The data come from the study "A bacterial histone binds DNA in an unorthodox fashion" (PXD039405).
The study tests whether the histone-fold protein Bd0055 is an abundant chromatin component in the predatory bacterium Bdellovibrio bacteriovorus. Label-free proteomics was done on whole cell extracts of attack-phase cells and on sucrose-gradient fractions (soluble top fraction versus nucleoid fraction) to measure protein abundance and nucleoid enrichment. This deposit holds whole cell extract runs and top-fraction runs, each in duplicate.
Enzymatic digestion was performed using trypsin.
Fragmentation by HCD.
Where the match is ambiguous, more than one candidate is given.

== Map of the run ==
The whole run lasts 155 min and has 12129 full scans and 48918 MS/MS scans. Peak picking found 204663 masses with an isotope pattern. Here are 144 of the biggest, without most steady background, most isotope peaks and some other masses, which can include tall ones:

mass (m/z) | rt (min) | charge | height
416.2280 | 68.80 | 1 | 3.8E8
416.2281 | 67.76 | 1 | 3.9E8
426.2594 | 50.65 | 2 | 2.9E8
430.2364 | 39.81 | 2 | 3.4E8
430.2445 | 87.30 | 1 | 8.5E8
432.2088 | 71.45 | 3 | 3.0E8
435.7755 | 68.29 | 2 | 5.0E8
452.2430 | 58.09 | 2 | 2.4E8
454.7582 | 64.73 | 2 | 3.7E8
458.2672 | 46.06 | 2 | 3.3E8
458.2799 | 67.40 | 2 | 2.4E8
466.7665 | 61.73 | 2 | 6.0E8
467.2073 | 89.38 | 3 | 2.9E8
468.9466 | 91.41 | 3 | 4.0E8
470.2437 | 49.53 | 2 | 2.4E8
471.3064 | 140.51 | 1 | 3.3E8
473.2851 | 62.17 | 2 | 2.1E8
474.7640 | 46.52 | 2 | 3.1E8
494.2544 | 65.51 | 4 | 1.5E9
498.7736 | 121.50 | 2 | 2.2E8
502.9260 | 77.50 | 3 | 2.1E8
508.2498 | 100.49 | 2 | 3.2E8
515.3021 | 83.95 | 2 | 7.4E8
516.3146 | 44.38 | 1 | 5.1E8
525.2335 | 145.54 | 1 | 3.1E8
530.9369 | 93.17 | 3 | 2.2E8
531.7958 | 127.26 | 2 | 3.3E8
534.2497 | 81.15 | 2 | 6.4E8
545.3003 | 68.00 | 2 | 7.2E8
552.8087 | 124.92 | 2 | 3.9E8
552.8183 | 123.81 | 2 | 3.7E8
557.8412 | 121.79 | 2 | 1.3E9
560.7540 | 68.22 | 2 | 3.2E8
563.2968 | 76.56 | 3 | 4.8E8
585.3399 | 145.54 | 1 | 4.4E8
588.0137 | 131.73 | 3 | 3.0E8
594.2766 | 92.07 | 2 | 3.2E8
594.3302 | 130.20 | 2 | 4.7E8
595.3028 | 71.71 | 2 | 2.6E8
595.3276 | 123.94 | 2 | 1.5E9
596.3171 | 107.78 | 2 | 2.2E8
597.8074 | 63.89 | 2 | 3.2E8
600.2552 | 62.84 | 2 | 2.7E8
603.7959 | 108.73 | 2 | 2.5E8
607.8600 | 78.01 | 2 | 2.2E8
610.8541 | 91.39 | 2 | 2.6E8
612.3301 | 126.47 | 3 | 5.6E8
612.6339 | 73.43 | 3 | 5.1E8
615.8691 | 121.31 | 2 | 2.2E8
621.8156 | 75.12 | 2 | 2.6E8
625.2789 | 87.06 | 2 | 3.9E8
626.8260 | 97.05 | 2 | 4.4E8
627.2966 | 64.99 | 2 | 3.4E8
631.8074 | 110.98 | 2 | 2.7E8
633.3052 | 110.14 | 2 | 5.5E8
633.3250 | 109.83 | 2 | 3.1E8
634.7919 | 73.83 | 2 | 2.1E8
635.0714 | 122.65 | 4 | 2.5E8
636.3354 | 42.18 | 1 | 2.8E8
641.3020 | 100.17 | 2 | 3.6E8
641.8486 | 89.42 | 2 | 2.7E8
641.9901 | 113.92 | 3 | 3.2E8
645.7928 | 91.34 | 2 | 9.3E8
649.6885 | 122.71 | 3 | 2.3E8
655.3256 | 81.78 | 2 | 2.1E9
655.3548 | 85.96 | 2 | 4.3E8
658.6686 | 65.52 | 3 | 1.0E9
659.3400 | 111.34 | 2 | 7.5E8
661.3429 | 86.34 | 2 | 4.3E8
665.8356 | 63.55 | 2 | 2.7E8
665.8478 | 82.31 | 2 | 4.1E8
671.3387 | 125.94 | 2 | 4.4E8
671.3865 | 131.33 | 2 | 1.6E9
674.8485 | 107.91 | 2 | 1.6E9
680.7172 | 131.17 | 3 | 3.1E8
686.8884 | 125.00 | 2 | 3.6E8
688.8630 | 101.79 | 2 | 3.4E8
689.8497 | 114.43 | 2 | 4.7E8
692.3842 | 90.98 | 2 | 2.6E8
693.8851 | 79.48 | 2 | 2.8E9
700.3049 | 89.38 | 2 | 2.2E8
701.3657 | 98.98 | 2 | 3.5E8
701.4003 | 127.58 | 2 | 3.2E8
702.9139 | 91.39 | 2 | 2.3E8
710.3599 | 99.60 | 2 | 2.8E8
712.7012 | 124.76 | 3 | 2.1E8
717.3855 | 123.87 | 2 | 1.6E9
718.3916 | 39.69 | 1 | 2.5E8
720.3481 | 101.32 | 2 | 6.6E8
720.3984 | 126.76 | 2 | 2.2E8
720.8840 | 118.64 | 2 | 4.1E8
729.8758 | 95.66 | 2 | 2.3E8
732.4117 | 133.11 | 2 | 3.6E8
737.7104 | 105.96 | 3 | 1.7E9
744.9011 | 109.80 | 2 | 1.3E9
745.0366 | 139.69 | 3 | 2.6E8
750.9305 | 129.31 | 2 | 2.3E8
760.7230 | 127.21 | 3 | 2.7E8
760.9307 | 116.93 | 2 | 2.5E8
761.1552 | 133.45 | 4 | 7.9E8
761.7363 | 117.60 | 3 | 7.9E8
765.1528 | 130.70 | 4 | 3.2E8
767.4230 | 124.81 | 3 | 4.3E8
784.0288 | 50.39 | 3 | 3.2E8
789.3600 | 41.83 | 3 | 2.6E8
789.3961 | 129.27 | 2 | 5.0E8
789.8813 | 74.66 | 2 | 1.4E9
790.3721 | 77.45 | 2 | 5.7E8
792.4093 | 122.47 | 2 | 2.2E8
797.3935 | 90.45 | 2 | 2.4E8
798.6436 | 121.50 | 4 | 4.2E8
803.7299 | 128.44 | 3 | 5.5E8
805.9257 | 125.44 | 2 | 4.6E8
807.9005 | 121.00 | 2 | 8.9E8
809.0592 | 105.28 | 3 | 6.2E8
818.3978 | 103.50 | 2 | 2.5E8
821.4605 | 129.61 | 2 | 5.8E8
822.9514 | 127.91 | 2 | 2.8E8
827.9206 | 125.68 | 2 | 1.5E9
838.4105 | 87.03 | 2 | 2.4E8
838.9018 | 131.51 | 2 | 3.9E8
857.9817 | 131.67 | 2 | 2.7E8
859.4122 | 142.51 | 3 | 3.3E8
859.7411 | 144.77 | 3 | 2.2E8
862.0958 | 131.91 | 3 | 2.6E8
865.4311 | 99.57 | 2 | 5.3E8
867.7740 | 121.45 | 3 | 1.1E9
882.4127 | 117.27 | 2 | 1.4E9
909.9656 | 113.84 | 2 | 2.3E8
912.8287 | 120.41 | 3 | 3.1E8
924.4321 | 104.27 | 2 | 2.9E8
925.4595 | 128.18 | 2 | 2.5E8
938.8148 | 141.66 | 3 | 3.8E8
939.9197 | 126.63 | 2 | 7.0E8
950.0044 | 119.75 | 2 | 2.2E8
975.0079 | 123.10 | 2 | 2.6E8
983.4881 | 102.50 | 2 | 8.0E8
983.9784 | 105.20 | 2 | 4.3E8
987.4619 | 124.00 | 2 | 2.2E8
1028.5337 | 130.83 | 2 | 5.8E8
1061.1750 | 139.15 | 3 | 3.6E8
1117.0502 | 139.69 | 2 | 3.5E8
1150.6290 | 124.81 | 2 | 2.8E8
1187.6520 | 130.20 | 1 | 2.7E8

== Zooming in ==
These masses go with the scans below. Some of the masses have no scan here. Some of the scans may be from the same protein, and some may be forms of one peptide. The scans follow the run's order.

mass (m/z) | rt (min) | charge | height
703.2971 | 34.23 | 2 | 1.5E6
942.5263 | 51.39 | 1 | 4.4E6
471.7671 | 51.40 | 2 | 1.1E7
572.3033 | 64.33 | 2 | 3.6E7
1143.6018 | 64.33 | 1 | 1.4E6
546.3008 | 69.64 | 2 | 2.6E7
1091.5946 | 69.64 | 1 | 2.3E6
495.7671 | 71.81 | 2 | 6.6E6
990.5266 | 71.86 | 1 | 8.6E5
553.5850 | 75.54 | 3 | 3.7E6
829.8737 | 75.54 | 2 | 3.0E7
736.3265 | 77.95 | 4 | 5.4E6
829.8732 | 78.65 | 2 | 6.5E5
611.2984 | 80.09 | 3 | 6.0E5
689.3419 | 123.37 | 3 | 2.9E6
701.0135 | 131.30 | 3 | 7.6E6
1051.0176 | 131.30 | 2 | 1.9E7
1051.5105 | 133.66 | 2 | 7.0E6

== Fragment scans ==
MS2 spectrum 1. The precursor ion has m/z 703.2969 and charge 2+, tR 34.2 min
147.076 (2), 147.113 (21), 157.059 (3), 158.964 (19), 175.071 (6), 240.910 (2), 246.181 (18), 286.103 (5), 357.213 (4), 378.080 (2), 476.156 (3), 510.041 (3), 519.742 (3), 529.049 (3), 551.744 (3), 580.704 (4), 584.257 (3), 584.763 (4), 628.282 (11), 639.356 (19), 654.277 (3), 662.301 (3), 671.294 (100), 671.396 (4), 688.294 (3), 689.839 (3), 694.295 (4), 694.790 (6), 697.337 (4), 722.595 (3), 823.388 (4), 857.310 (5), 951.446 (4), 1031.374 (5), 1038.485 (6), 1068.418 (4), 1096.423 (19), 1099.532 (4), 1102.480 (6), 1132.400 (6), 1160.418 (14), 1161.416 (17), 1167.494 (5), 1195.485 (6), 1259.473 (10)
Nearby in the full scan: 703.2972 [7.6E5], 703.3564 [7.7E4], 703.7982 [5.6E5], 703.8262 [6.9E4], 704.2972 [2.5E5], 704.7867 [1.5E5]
Possible peptides: no reliable match

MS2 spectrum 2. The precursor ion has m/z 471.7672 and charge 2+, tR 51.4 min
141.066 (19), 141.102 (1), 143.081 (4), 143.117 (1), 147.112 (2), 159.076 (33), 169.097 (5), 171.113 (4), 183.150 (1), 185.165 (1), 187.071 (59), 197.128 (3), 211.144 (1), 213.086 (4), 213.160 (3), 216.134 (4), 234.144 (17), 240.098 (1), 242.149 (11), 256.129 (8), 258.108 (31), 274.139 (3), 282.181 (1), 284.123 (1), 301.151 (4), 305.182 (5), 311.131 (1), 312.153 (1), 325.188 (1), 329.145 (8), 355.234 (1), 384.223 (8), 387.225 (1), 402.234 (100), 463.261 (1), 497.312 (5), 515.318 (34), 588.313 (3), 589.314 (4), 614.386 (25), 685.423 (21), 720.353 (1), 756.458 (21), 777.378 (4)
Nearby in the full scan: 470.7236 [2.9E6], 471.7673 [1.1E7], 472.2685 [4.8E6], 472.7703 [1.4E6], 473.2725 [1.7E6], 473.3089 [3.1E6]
Possible peptides:
1. GEAAVLPASK [99%]
Source protein: ATP synthase subunit a (atpB, Q6MRR3)
Peak annotations: [(402.234, "y4"), (187.071, "b2"), (515.318, "y5"), (159.076, "a2"), (258.108, "b3"), (614.386, "y6"), (685.423, "y7"), (756.458, "y8"), (234.144, "y2"), (242.149, "internal AAV"), (256.129, "internal PAS"), (384.223, "y4-H2O"), (329.145, "b4"), (497.312, "y5-H2O"), (305.182, "y3"), (169.097, "internal PA"), (301.151, "a4"), (216.134, "y2-H2O"), (143.081, "internal AA"), (171.113, "internal AV"), (213.160, "internal VL"), (147.112, "y1"), (355.234, "internal AAVL"), (211.144, "internal LP"), (185.165, "internal VL-CO"), (240.098, "b3-H2O"), (143.117, "internal AV-CO"), (141.102, "internal PA-CO"), (282.181, "internal LPA"), (183.150, "internal LP-CO"), (311.131, "b4-H2O")]

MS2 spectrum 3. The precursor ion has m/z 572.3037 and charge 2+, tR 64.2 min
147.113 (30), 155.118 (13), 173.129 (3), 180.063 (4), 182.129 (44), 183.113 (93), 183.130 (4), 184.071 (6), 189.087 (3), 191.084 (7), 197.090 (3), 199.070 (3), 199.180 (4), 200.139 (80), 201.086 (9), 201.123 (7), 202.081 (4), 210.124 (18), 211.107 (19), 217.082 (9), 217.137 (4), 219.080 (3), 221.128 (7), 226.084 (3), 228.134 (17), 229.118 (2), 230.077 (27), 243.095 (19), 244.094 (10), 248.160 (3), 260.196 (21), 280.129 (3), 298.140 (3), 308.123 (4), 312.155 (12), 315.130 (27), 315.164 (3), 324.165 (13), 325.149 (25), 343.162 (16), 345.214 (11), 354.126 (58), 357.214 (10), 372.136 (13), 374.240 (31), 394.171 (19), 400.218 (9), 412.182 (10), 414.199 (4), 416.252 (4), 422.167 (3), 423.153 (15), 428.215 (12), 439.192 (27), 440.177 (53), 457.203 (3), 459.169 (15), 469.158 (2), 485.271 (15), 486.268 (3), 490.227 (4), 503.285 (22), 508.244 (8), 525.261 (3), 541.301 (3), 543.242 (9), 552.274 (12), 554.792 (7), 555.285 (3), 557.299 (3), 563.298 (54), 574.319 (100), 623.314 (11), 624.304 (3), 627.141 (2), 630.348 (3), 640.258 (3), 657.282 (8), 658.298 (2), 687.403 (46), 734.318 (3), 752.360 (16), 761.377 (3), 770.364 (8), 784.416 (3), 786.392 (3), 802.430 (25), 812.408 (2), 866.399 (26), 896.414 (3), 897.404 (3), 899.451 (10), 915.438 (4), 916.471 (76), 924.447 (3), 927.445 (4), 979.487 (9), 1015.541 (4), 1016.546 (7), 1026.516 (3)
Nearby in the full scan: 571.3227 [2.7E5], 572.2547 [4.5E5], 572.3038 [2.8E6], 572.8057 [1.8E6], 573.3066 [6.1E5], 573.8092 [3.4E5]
Possible peptides:
1. QVNDIAENIK [99%]
Source protein: Uncharacterized protein (Bd2211, Q6ML12)
Peak annotations: [(574.319, "y5"), (200.139, "a2"), (916.471, "y8"), (563.298, "prec-H2O(2+)"), (440.177, "b4-NH3"), (687.403, "y6"), (374.240, "y3"), (147.113, "y1"), (439.192, "b4-H2O"), (230.077, "internal ND"), (315.130, "internal AEN"), (866.399, "b8-H2O"), (802.430, "y7"), (325.149, "b3-NH3"), (503.285, "y4"), (260.196, "y2"), (211.107, "b2-NH3"), (210.124, "b2-H2O"), (228.134, "b2"), (752.360, "b7-H2O"), (343.162, "internal NDI"), (485.271, "y4-H2O"), (324.165, "b3-H2O"), (552.274, "b5-H2O"), (428.215, "internal IAEN"), (623.314, "b6-H2O"), (357.214, "y3-NH3"), (244.094, "internal EN"), (899.451, "y8-NH3"), (201.086, "internal AE"), (979.487, "b9-H2O"), (770.364, "b7"), (201.123, "internal DI-CO"), (202.081, "internal ND-CO"), (414.199, "internal NDIA"), (1015.541, "y9"), (784.416, "y7-H2O"), (457.203, "b4"), (624.304, "b6-NH3"), (226.084, "internal EN-H2O"), (229.118, "internal DI")]

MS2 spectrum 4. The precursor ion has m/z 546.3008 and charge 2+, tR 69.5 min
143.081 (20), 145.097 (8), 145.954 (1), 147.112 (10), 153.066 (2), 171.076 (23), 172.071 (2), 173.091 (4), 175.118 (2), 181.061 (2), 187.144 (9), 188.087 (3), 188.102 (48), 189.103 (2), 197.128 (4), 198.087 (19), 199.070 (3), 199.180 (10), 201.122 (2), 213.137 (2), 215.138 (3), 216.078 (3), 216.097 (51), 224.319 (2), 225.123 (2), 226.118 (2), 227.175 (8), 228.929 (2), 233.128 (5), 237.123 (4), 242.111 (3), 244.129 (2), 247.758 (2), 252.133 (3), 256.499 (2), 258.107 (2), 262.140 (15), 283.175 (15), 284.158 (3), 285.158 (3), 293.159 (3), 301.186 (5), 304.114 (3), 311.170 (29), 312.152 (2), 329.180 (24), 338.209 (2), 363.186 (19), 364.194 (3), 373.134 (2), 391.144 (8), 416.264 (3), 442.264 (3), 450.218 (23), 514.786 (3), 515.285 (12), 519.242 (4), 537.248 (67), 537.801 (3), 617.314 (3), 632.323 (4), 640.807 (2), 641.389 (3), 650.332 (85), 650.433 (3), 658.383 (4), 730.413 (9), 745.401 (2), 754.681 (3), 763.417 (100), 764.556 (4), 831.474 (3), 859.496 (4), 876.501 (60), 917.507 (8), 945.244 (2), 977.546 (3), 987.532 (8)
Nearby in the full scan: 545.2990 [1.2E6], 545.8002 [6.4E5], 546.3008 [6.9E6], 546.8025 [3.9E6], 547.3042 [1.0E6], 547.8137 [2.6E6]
Possible peptides:
1. NTLLLSSTDK [99%]
Source protein: Uncharacterized protein (Bd2211, Q6ML12)
Peak annotations: [(763.417, "y7"), (650.332, "y6"), (537.248, "y5"), (876.501, "y8"), (216.097, "b2"), (188.102, "a2"), (311.170, "b3-H2O"), (329.180, "b3"), (450.218, "y4"), (198.087, "b2-H2O"), (363.186, "y3"), (262.140, "y2"), (147.112, "y1"), (199.180, "internal LL-CO"), (187.144, "internal TL-CO"), (227.175, "internal LL"), (391.144, "internal SSTD"), (301.186, "a3"), (632.323, "y6-H2O"), (197.128, "internal TL-H2O"), (519.242, "y5-H2O"), (442.264, "b4"), (215.138, "internal TL"), (199.070, "b2-NH3"), (304.114, "internal STD"), (977.546, "y9"), (745.401, "y7-H2O"), (312.152, "b3-NH3"), (244.129, "y2-H2O"), (201.122, "internal LS")]

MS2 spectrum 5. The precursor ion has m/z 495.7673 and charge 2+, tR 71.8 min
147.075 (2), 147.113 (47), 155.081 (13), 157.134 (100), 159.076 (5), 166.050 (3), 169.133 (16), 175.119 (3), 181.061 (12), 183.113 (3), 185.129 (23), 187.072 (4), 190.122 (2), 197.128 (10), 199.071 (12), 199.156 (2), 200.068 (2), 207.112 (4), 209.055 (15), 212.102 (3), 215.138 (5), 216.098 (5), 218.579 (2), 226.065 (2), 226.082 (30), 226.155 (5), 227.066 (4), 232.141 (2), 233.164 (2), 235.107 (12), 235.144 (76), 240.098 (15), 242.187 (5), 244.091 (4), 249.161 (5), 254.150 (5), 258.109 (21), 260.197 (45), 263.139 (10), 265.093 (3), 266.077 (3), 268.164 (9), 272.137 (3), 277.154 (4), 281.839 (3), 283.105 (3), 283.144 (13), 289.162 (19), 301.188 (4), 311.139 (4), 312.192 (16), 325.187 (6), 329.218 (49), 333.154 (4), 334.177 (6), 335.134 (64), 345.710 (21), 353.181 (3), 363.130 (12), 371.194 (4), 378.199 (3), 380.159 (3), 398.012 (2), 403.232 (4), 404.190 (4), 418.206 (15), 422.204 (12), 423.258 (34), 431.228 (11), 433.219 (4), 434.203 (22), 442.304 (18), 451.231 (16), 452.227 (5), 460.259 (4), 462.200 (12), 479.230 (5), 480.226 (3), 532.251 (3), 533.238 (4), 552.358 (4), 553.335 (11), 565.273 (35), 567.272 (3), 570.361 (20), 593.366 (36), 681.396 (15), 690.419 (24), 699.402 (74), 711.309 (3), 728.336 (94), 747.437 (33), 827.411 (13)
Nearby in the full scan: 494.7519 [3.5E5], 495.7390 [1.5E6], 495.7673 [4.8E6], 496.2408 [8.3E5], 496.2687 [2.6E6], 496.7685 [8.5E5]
Possible peptides:
1. ENGPVAYLK [99%]
Source protein: ATP synthase subunit a (atpB, Q6MRR3)
Peak annotations: [(147.113, "y1"), (260.197, "y2"), (593.366, "y5"), (423.258, "y3"), (747.437, "y7"), (226.082, "b2-H2O"), (690.419, "y6"), (345.710, "y6(2+)"), (431.228, "internal PVAY"), (268.164, "internal PVA"), (334.177, "internal VAY"), (325.187, "internal GPVA"), (216.098, "a2"), (242.187, "y2-H2O"), (254.150, "internal GPV"), (479.230, "b5-H2O"), (227.066, "b2-NH3"), (244.091, "b2"), (283.105, "b3-H2O"), (380.159, "b4-H2O")]

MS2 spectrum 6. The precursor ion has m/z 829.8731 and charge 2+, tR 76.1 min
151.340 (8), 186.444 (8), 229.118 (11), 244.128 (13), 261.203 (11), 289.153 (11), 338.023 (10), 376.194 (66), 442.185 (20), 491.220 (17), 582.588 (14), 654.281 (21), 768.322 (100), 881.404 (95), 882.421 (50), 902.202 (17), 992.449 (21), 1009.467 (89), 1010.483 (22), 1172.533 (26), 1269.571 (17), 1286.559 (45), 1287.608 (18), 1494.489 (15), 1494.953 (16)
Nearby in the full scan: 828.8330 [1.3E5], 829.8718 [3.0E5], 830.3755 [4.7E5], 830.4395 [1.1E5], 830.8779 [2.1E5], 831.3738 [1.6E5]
Possible peptides:
1. SGVENYQINYDSNR [99%]
Source protein: Uncharacterized protein (Bd2211, Q6ML12)
Peak annotations: [(768.322, "y6"), (881.404, "y7"), (1009.467, "y8"), (376.194, "y3"), (1286.559, "y10"), (1172.533, "y9"), (654.281, "y5"), (992.449, "y8-NH3"), (491.220, "y4"), (244.128, "b3"), (229.118, "internal VE")]

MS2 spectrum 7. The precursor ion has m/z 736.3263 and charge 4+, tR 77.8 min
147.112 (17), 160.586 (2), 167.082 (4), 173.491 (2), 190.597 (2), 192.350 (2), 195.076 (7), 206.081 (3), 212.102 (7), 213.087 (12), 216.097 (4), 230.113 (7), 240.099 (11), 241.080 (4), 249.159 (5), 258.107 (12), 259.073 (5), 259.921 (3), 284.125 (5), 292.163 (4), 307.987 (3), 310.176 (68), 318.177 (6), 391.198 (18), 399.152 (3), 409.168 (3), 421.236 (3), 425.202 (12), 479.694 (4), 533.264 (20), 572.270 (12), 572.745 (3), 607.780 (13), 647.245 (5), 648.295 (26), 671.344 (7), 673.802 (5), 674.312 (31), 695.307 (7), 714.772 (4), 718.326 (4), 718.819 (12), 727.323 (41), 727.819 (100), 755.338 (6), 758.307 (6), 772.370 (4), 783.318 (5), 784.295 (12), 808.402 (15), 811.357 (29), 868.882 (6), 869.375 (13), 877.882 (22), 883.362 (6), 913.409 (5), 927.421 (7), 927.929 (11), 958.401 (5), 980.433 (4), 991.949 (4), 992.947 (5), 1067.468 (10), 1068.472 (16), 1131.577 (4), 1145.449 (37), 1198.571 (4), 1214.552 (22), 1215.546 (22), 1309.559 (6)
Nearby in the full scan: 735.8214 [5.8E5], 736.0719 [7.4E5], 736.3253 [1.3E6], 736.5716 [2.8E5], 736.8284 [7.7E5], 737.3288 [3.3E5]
Possible peptides: unassigned

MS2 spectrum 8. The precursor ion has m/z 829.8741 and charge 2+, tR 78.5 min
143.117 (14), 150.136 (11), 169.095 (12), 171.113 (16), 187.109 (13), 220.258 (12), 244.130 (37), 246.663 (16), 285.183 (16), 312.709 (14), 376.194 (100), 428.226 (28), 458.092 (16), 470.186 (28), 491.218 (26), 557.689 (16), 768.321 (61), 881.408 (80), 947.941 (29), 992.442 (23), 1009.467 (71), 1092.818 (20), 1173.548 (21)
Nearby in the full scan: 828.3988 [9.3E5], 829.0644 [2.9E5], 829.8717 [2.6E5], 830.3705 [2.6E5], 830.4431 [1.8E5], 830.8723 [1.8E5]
The same precursor as scan 6, but 2 min later. Recurring here: that scan's b3, y3, y4, y6, y7 and y8.
Possible peptides:
1. SGVENYQINYDSNR [90%]
Source protein: Uncharacterized protein (Bd2211, Q6ML12)
Peak annotations: [(376.194, "y3"), (881.408, "y7"), (1009.467, "y8"), (768.321, "y6"), (244.130, "b3"), (470.186, "b5-NH3"), (491.218, "y4"), (992.442, "y8-NH3")]

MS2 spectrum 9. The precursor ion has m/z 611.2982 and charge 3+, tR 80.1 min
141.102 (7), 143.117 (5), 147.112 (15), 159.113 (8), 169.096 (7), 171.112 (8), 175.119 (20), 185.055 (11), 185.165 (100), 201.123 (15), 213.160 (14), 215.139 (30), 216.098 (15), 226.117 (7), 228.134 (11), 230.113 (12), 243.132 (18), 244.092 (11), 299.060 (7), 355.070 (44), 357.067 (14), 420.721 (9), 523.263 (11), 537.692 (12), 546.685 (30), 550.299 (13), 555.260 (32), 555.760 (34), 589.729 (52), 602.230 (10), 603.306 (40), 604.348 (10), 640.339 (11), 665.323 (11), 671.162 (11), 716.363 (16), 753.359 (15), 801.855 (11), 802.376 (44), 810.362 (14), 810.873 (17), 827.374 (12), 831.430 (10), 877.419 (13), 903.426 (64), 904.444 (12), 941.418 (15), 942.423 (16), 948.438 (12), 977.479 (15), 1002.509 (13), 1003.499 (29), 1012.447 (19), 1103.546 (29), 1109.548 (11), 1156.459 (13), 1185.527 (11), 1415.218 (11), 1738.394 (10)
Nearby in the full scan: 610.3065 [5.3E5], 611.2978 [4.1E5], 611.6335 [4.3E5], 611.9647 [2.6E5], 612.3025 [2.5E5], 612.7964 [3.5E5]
Possible peptides: none found

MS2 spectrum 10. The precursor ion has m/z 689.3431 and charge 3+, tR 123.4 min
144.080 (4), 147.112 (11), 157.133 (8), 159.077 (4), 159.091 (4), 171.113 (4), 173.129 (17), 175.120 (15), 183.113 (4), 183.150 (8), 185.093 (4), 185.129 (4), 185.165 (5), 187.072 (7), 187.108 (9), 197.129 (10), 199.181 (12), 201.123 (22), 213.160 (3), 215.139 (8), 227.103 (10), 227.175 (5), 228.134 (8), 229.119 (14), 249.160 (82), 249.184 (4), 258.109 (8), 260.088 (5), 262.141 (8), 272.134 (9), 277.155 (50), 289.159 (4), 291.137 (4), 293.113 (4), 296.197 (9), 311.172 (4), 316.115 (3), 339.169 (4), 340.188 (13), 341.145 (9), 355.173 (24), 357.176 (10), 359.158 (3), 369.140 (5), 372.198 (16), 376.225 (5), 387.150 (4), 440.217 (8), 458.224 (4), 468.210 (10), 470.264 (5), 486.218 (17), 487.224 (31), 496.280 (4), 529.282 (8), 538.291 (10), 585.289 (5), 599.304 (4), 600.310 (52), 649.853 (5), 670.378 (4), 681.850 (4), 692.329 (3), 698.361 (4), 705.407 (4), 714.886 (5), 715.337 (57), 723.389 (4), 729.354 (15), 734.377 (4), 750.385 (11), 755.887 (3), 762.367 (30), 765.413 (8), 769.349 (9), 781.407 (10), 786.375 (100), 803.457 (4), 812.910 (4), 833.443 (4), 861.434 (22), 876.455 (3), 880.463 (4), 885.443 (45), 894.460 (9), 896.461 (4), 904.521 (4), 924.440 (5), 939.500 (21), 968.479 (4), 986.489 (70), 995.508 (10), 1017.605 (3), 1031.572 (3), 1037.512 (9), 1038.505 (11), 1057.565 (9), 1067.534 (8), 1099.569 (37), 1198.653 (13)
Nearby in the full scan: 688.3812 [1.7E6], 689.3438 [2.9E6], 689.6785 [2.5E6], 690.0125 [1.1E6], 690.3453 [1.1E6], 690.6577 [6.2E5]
Possible peptides: unassigned

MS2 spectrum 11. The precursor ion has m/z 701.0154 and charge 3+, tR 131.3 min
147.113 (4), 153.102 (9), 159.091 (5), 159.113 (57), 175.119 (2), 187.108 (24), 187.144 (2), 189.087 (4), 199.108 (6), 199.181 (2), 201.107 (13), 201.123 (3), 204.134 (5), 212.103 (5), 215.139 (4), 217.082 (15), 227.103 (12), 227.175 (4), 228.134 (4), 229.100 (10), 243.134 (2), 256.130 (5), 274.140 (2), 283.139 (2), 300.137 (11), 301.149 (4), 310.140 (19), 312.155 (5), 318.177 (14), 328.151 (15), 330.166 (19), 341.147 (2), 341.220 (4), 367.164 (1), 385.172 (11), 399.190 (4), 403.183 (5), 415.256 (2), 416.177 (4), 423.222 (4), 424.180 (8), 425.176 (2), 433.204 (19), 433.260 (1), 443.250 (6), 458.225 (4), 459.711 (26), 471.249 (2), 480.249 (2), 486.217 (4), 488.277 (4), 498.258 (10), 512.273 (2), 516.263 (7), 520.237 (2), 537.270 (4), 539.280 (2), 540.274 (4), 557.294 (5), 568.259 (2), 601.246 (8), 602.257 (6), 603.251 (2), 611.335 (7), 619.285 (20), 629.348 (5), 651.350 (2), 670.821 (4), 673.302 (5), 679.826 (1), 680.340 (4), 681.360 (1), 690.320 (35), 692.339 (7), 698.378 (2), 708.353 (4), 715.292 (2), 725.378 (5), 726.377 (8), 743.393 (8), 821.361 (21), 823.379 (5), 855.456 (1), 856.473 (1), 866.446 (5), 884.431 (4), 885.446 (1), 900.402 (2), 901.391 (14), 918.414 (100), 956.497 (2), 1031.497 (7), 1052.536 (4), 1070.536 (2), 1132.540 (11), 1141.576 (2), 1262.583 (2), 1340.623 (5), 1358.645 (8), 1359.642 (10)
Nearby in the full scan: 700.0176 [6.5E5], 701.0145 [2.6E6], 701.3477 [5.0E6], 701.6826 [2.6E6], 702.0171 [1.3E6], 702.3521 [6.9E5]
Possible peptides:
1. SVSELLNPETLPMAWDNGK [99%]
Source protein: Uncharacterized protein (Bd2211, Q6ML12)
Peak annotations: [(918.414, "y8"), (159.113, "a2"), (690.320, "y6"), (459.711, "y8(2+)"), (187.108, "b2"), (821.361, "y7"), (619.285, "y5"), (310.140, "internal PET-H2O"), (330.166, "internal SEL"), (433.204, "y4"), (328.151, "internal PET"), (217.082, "internal SE"), (901.391, "y8-NH3"), (318.177, "y3"), (201.107, "internal PM-CO"), (227.103, "internal PE"), (385.172, "b4-H2O"), (1132.540, "y10"), (300.137, "internal PMA"), (498.258, "b5-H2O"), (229.100, "internal PM"), (1359.642, "y12 M+1"), (601.246, "internal PMAWD"), (1358.645, "y12"), (743.393, "b7"), (1031.497, "y9"), (516.263, "b5"), (611.335, "b6-H2O"), (199.108, "internal PE-CO"), (602.257, "y5-NH3"), (443.250, "internal SELL"), (212.103, "internal NP"), (159.091, "imm(W)"), (256.130, "b3-H2O"), (629.348, "b6"), (403.183, "b4"), (312.155, "internal SEL-H2O"), (1340.623, "y12-H2O"), (725.378, "b7-H2O"), (204.134, "y2"), (416.177, "y4-NH3"), (147.113, "y1"), (301.149, "y3-NH3"), (215.139, "internal TL"), (341.220, "internal LLN"), (228.134, "internal LN"), (189.087, "internal SE-CO"), (486.217, "internal PMAW"), (670.821, "y12-H2O(2+)"), (227.175, "internal LL"), (187.144, "internal TL-CO"), (715.292, "internal PMAWDN"), (274.140, "b3"), (1070.536, "b10"), (243.134, "internal EL"), (900.402, "y8-H2O"), (341.147, "internal NPE"), (199.181, "internal LL-CO"), (679.826, "y12(2+)")]

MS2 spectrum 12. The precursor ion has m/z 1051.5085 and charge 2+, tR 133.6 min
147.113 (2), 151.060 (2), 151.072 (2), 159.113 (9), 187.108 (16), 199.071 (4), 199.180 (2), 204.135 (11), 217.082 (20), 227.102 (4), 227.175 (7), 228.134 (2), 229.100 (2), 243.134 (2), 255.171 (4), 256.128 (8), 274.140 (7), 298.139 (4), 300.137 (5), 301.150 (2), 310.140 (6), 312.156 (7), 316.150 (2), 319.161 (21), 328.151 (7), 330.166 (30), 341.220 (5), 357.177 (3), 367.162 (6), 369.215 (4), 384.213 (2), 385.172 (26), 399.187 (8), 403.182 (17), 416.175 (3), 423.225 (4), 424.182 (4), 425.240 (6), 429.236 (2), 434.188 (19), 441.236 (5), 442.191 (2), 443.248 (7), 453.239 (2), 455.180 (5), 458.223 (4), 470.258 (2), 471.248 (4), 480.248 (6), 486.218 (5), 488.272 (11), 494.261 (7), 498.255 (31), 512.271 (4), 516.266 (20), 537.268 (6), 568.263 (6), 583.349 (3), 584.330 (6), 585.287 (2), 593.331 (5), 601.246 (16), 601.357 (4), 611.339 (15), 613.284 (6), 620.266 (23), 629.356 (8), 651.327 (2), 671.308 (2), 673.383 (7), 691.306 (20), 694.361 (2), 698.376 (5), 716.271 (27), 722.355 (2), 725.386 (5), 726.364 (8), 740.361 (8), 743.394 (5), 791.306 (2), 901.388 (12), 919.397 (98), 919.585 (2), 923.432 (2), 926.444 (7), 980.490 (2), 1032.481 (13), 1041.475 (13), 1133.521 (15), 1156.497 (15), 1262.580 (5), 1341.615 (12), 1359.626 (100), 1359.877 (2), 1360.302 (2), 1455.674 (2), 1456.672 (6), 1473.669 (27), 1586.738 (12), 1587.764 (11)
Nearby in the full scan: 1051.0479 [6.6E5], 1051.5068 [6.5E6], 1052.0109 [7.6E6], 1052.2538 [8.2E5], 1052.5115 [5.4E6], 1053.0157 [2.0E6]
Against scan 11, the neutral mass is about 0.98 Da heavier. Shared peaks include scan 11's b2, b3, b4, b5, b6, b7, y1 and y2. Moved by the same mass: scan 11's y3 to 319.161, y4 to 434.188, y5 to 620.266, y6 to 691.306, y8 to 919.397.
Possible peptides:
1. SVSELLNPETLPMAWDN(+0.98)GK [99%]
Source protein: Uncharacterized protein (Bd2211, Q6ML12)
Peak annotations: [(1359.626, "y12"), (919.397, "y8"), (498.255, "b5-H2O"), (330.166, "internal SEL"), (716.271, "internal PMAWDN(+0.98)"), (1473.669, "y13"), (385.172, "b4-H2O"), (620.266, "y5"), (319.161, "y3"), (516.266, "b5"), (691.306, "y6"), (217.082, "internal SE"), (434.188, "y4"), (403.182, "b4"), (187.108, "b2"), (601.246, "internal PMAWD"), (1133.521, "y10"), (611.339, "b6-H2O"), (1032.481, "y9"), (901.388, "y8-H2O"), (1341.615, "y12-H2O"), (488.272, "a5"), (204.135, "y2"), (159.113, "a2"), (256.128, "b3-H2O"), (726.364, "b7-NH3"), (629.356, "b6"), (443.248, "internal SELL"), (274.140, "b3"), (227.175, "internal LL"), (312.156, "internal SEL-H2O"), (328.151, "internal PET"), (310.140, "internal PET-H2O"), (1262.580, "y11"), (743.394, "b7"), (341.220, "internal LLN"), (486.218, "internal PMAW"), (725.386, "b7-H2O"), (300.137, "internal PMA"), (441.236, "internal PETL"), (227.102, "internal PE"), (601.357, "a6"), (298.139, "internal VSE-H2O"), (199.071, "internal SE-H2O"), (416.175, "y4-H2O"), (228.134, "internal LN"), (229.100, "internal PM"), (671.308, "y12-H2O(2+)"), (243.134, "internal EL"), (429.236, "internal VSEL"), (199.180, "internal LL-CO"), (301.150, "y3-H2O"), (470.258, "internal ELLN"), (442.191, "internal NPET"), (147.113, "y1"), (316.150, "internal VSE")]

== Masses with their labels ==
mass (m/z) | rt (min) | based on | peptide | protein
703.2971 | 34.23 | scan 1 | unknown | -
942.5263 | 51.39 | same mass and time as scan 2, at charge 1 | GEAAVLPASK | atpB
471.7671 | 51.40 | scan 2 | GEAAVLPASK | atpB
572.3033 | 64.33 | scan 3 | QVNDIAENIK | Uncharacterized protein (Q6ML12)
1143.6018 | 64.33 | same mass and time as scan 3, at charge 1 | QVNDIAENIK | Uncharacterized protein (Q6ML12)
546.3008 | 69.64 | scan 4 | NTLLLSSTDK | Uncharacterized protein (Q6ML12)
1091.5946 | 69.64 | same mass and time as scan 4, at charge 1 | NTLLLSSTDK | Uncharacterized protein (Q6ML12)
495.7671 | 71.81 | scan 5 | ENGPVAYLK | atpB
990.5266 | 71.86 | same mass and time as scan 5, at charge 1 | ENGPVAYLK | atpB
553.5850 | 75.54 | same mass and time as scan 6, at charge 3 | SGVENYQINYDSNR | Uncharacterized protein (Q6ML12)
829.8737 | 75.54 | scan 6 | SGVENYQINYDSNR | Uncharacterized protein (Q6ML12)
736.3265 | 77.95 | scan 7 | unknown | -
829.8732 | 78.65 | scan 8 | SGVENYQINYDSNR | Uncharacterized protein (Q6ML12)
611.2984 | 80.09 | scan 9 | unknown | -
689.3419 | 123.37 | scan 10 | unknown | -
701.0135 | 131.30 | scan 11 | SVSELLNPETLPMAWDNGK | Uncharacterized protein (Q6ML12)
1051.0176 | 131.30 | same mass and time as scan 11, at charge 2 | SVSELLNPETLPMAWDNGK | Uncharacterized protein (Q6ML12)
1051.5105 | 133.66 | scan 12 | SVSELLNPETLPMAWDN(+0.98)GK | Uncharacterized protein (Q6ML12)

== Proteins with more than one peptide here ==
- Scans 2 and 5: 2 peptides of ATP synthase subunit a (atpB, Q6MRR3). These scans cover residues 43-52 and 132-140 of its 229 residues.
- Scans 3, 4, 6, 8, 11 and 12: 4 peptides of Uncharacterized protein (Bd2211, Q6ML12). These scans cover residues 45-97 of its 153 residues.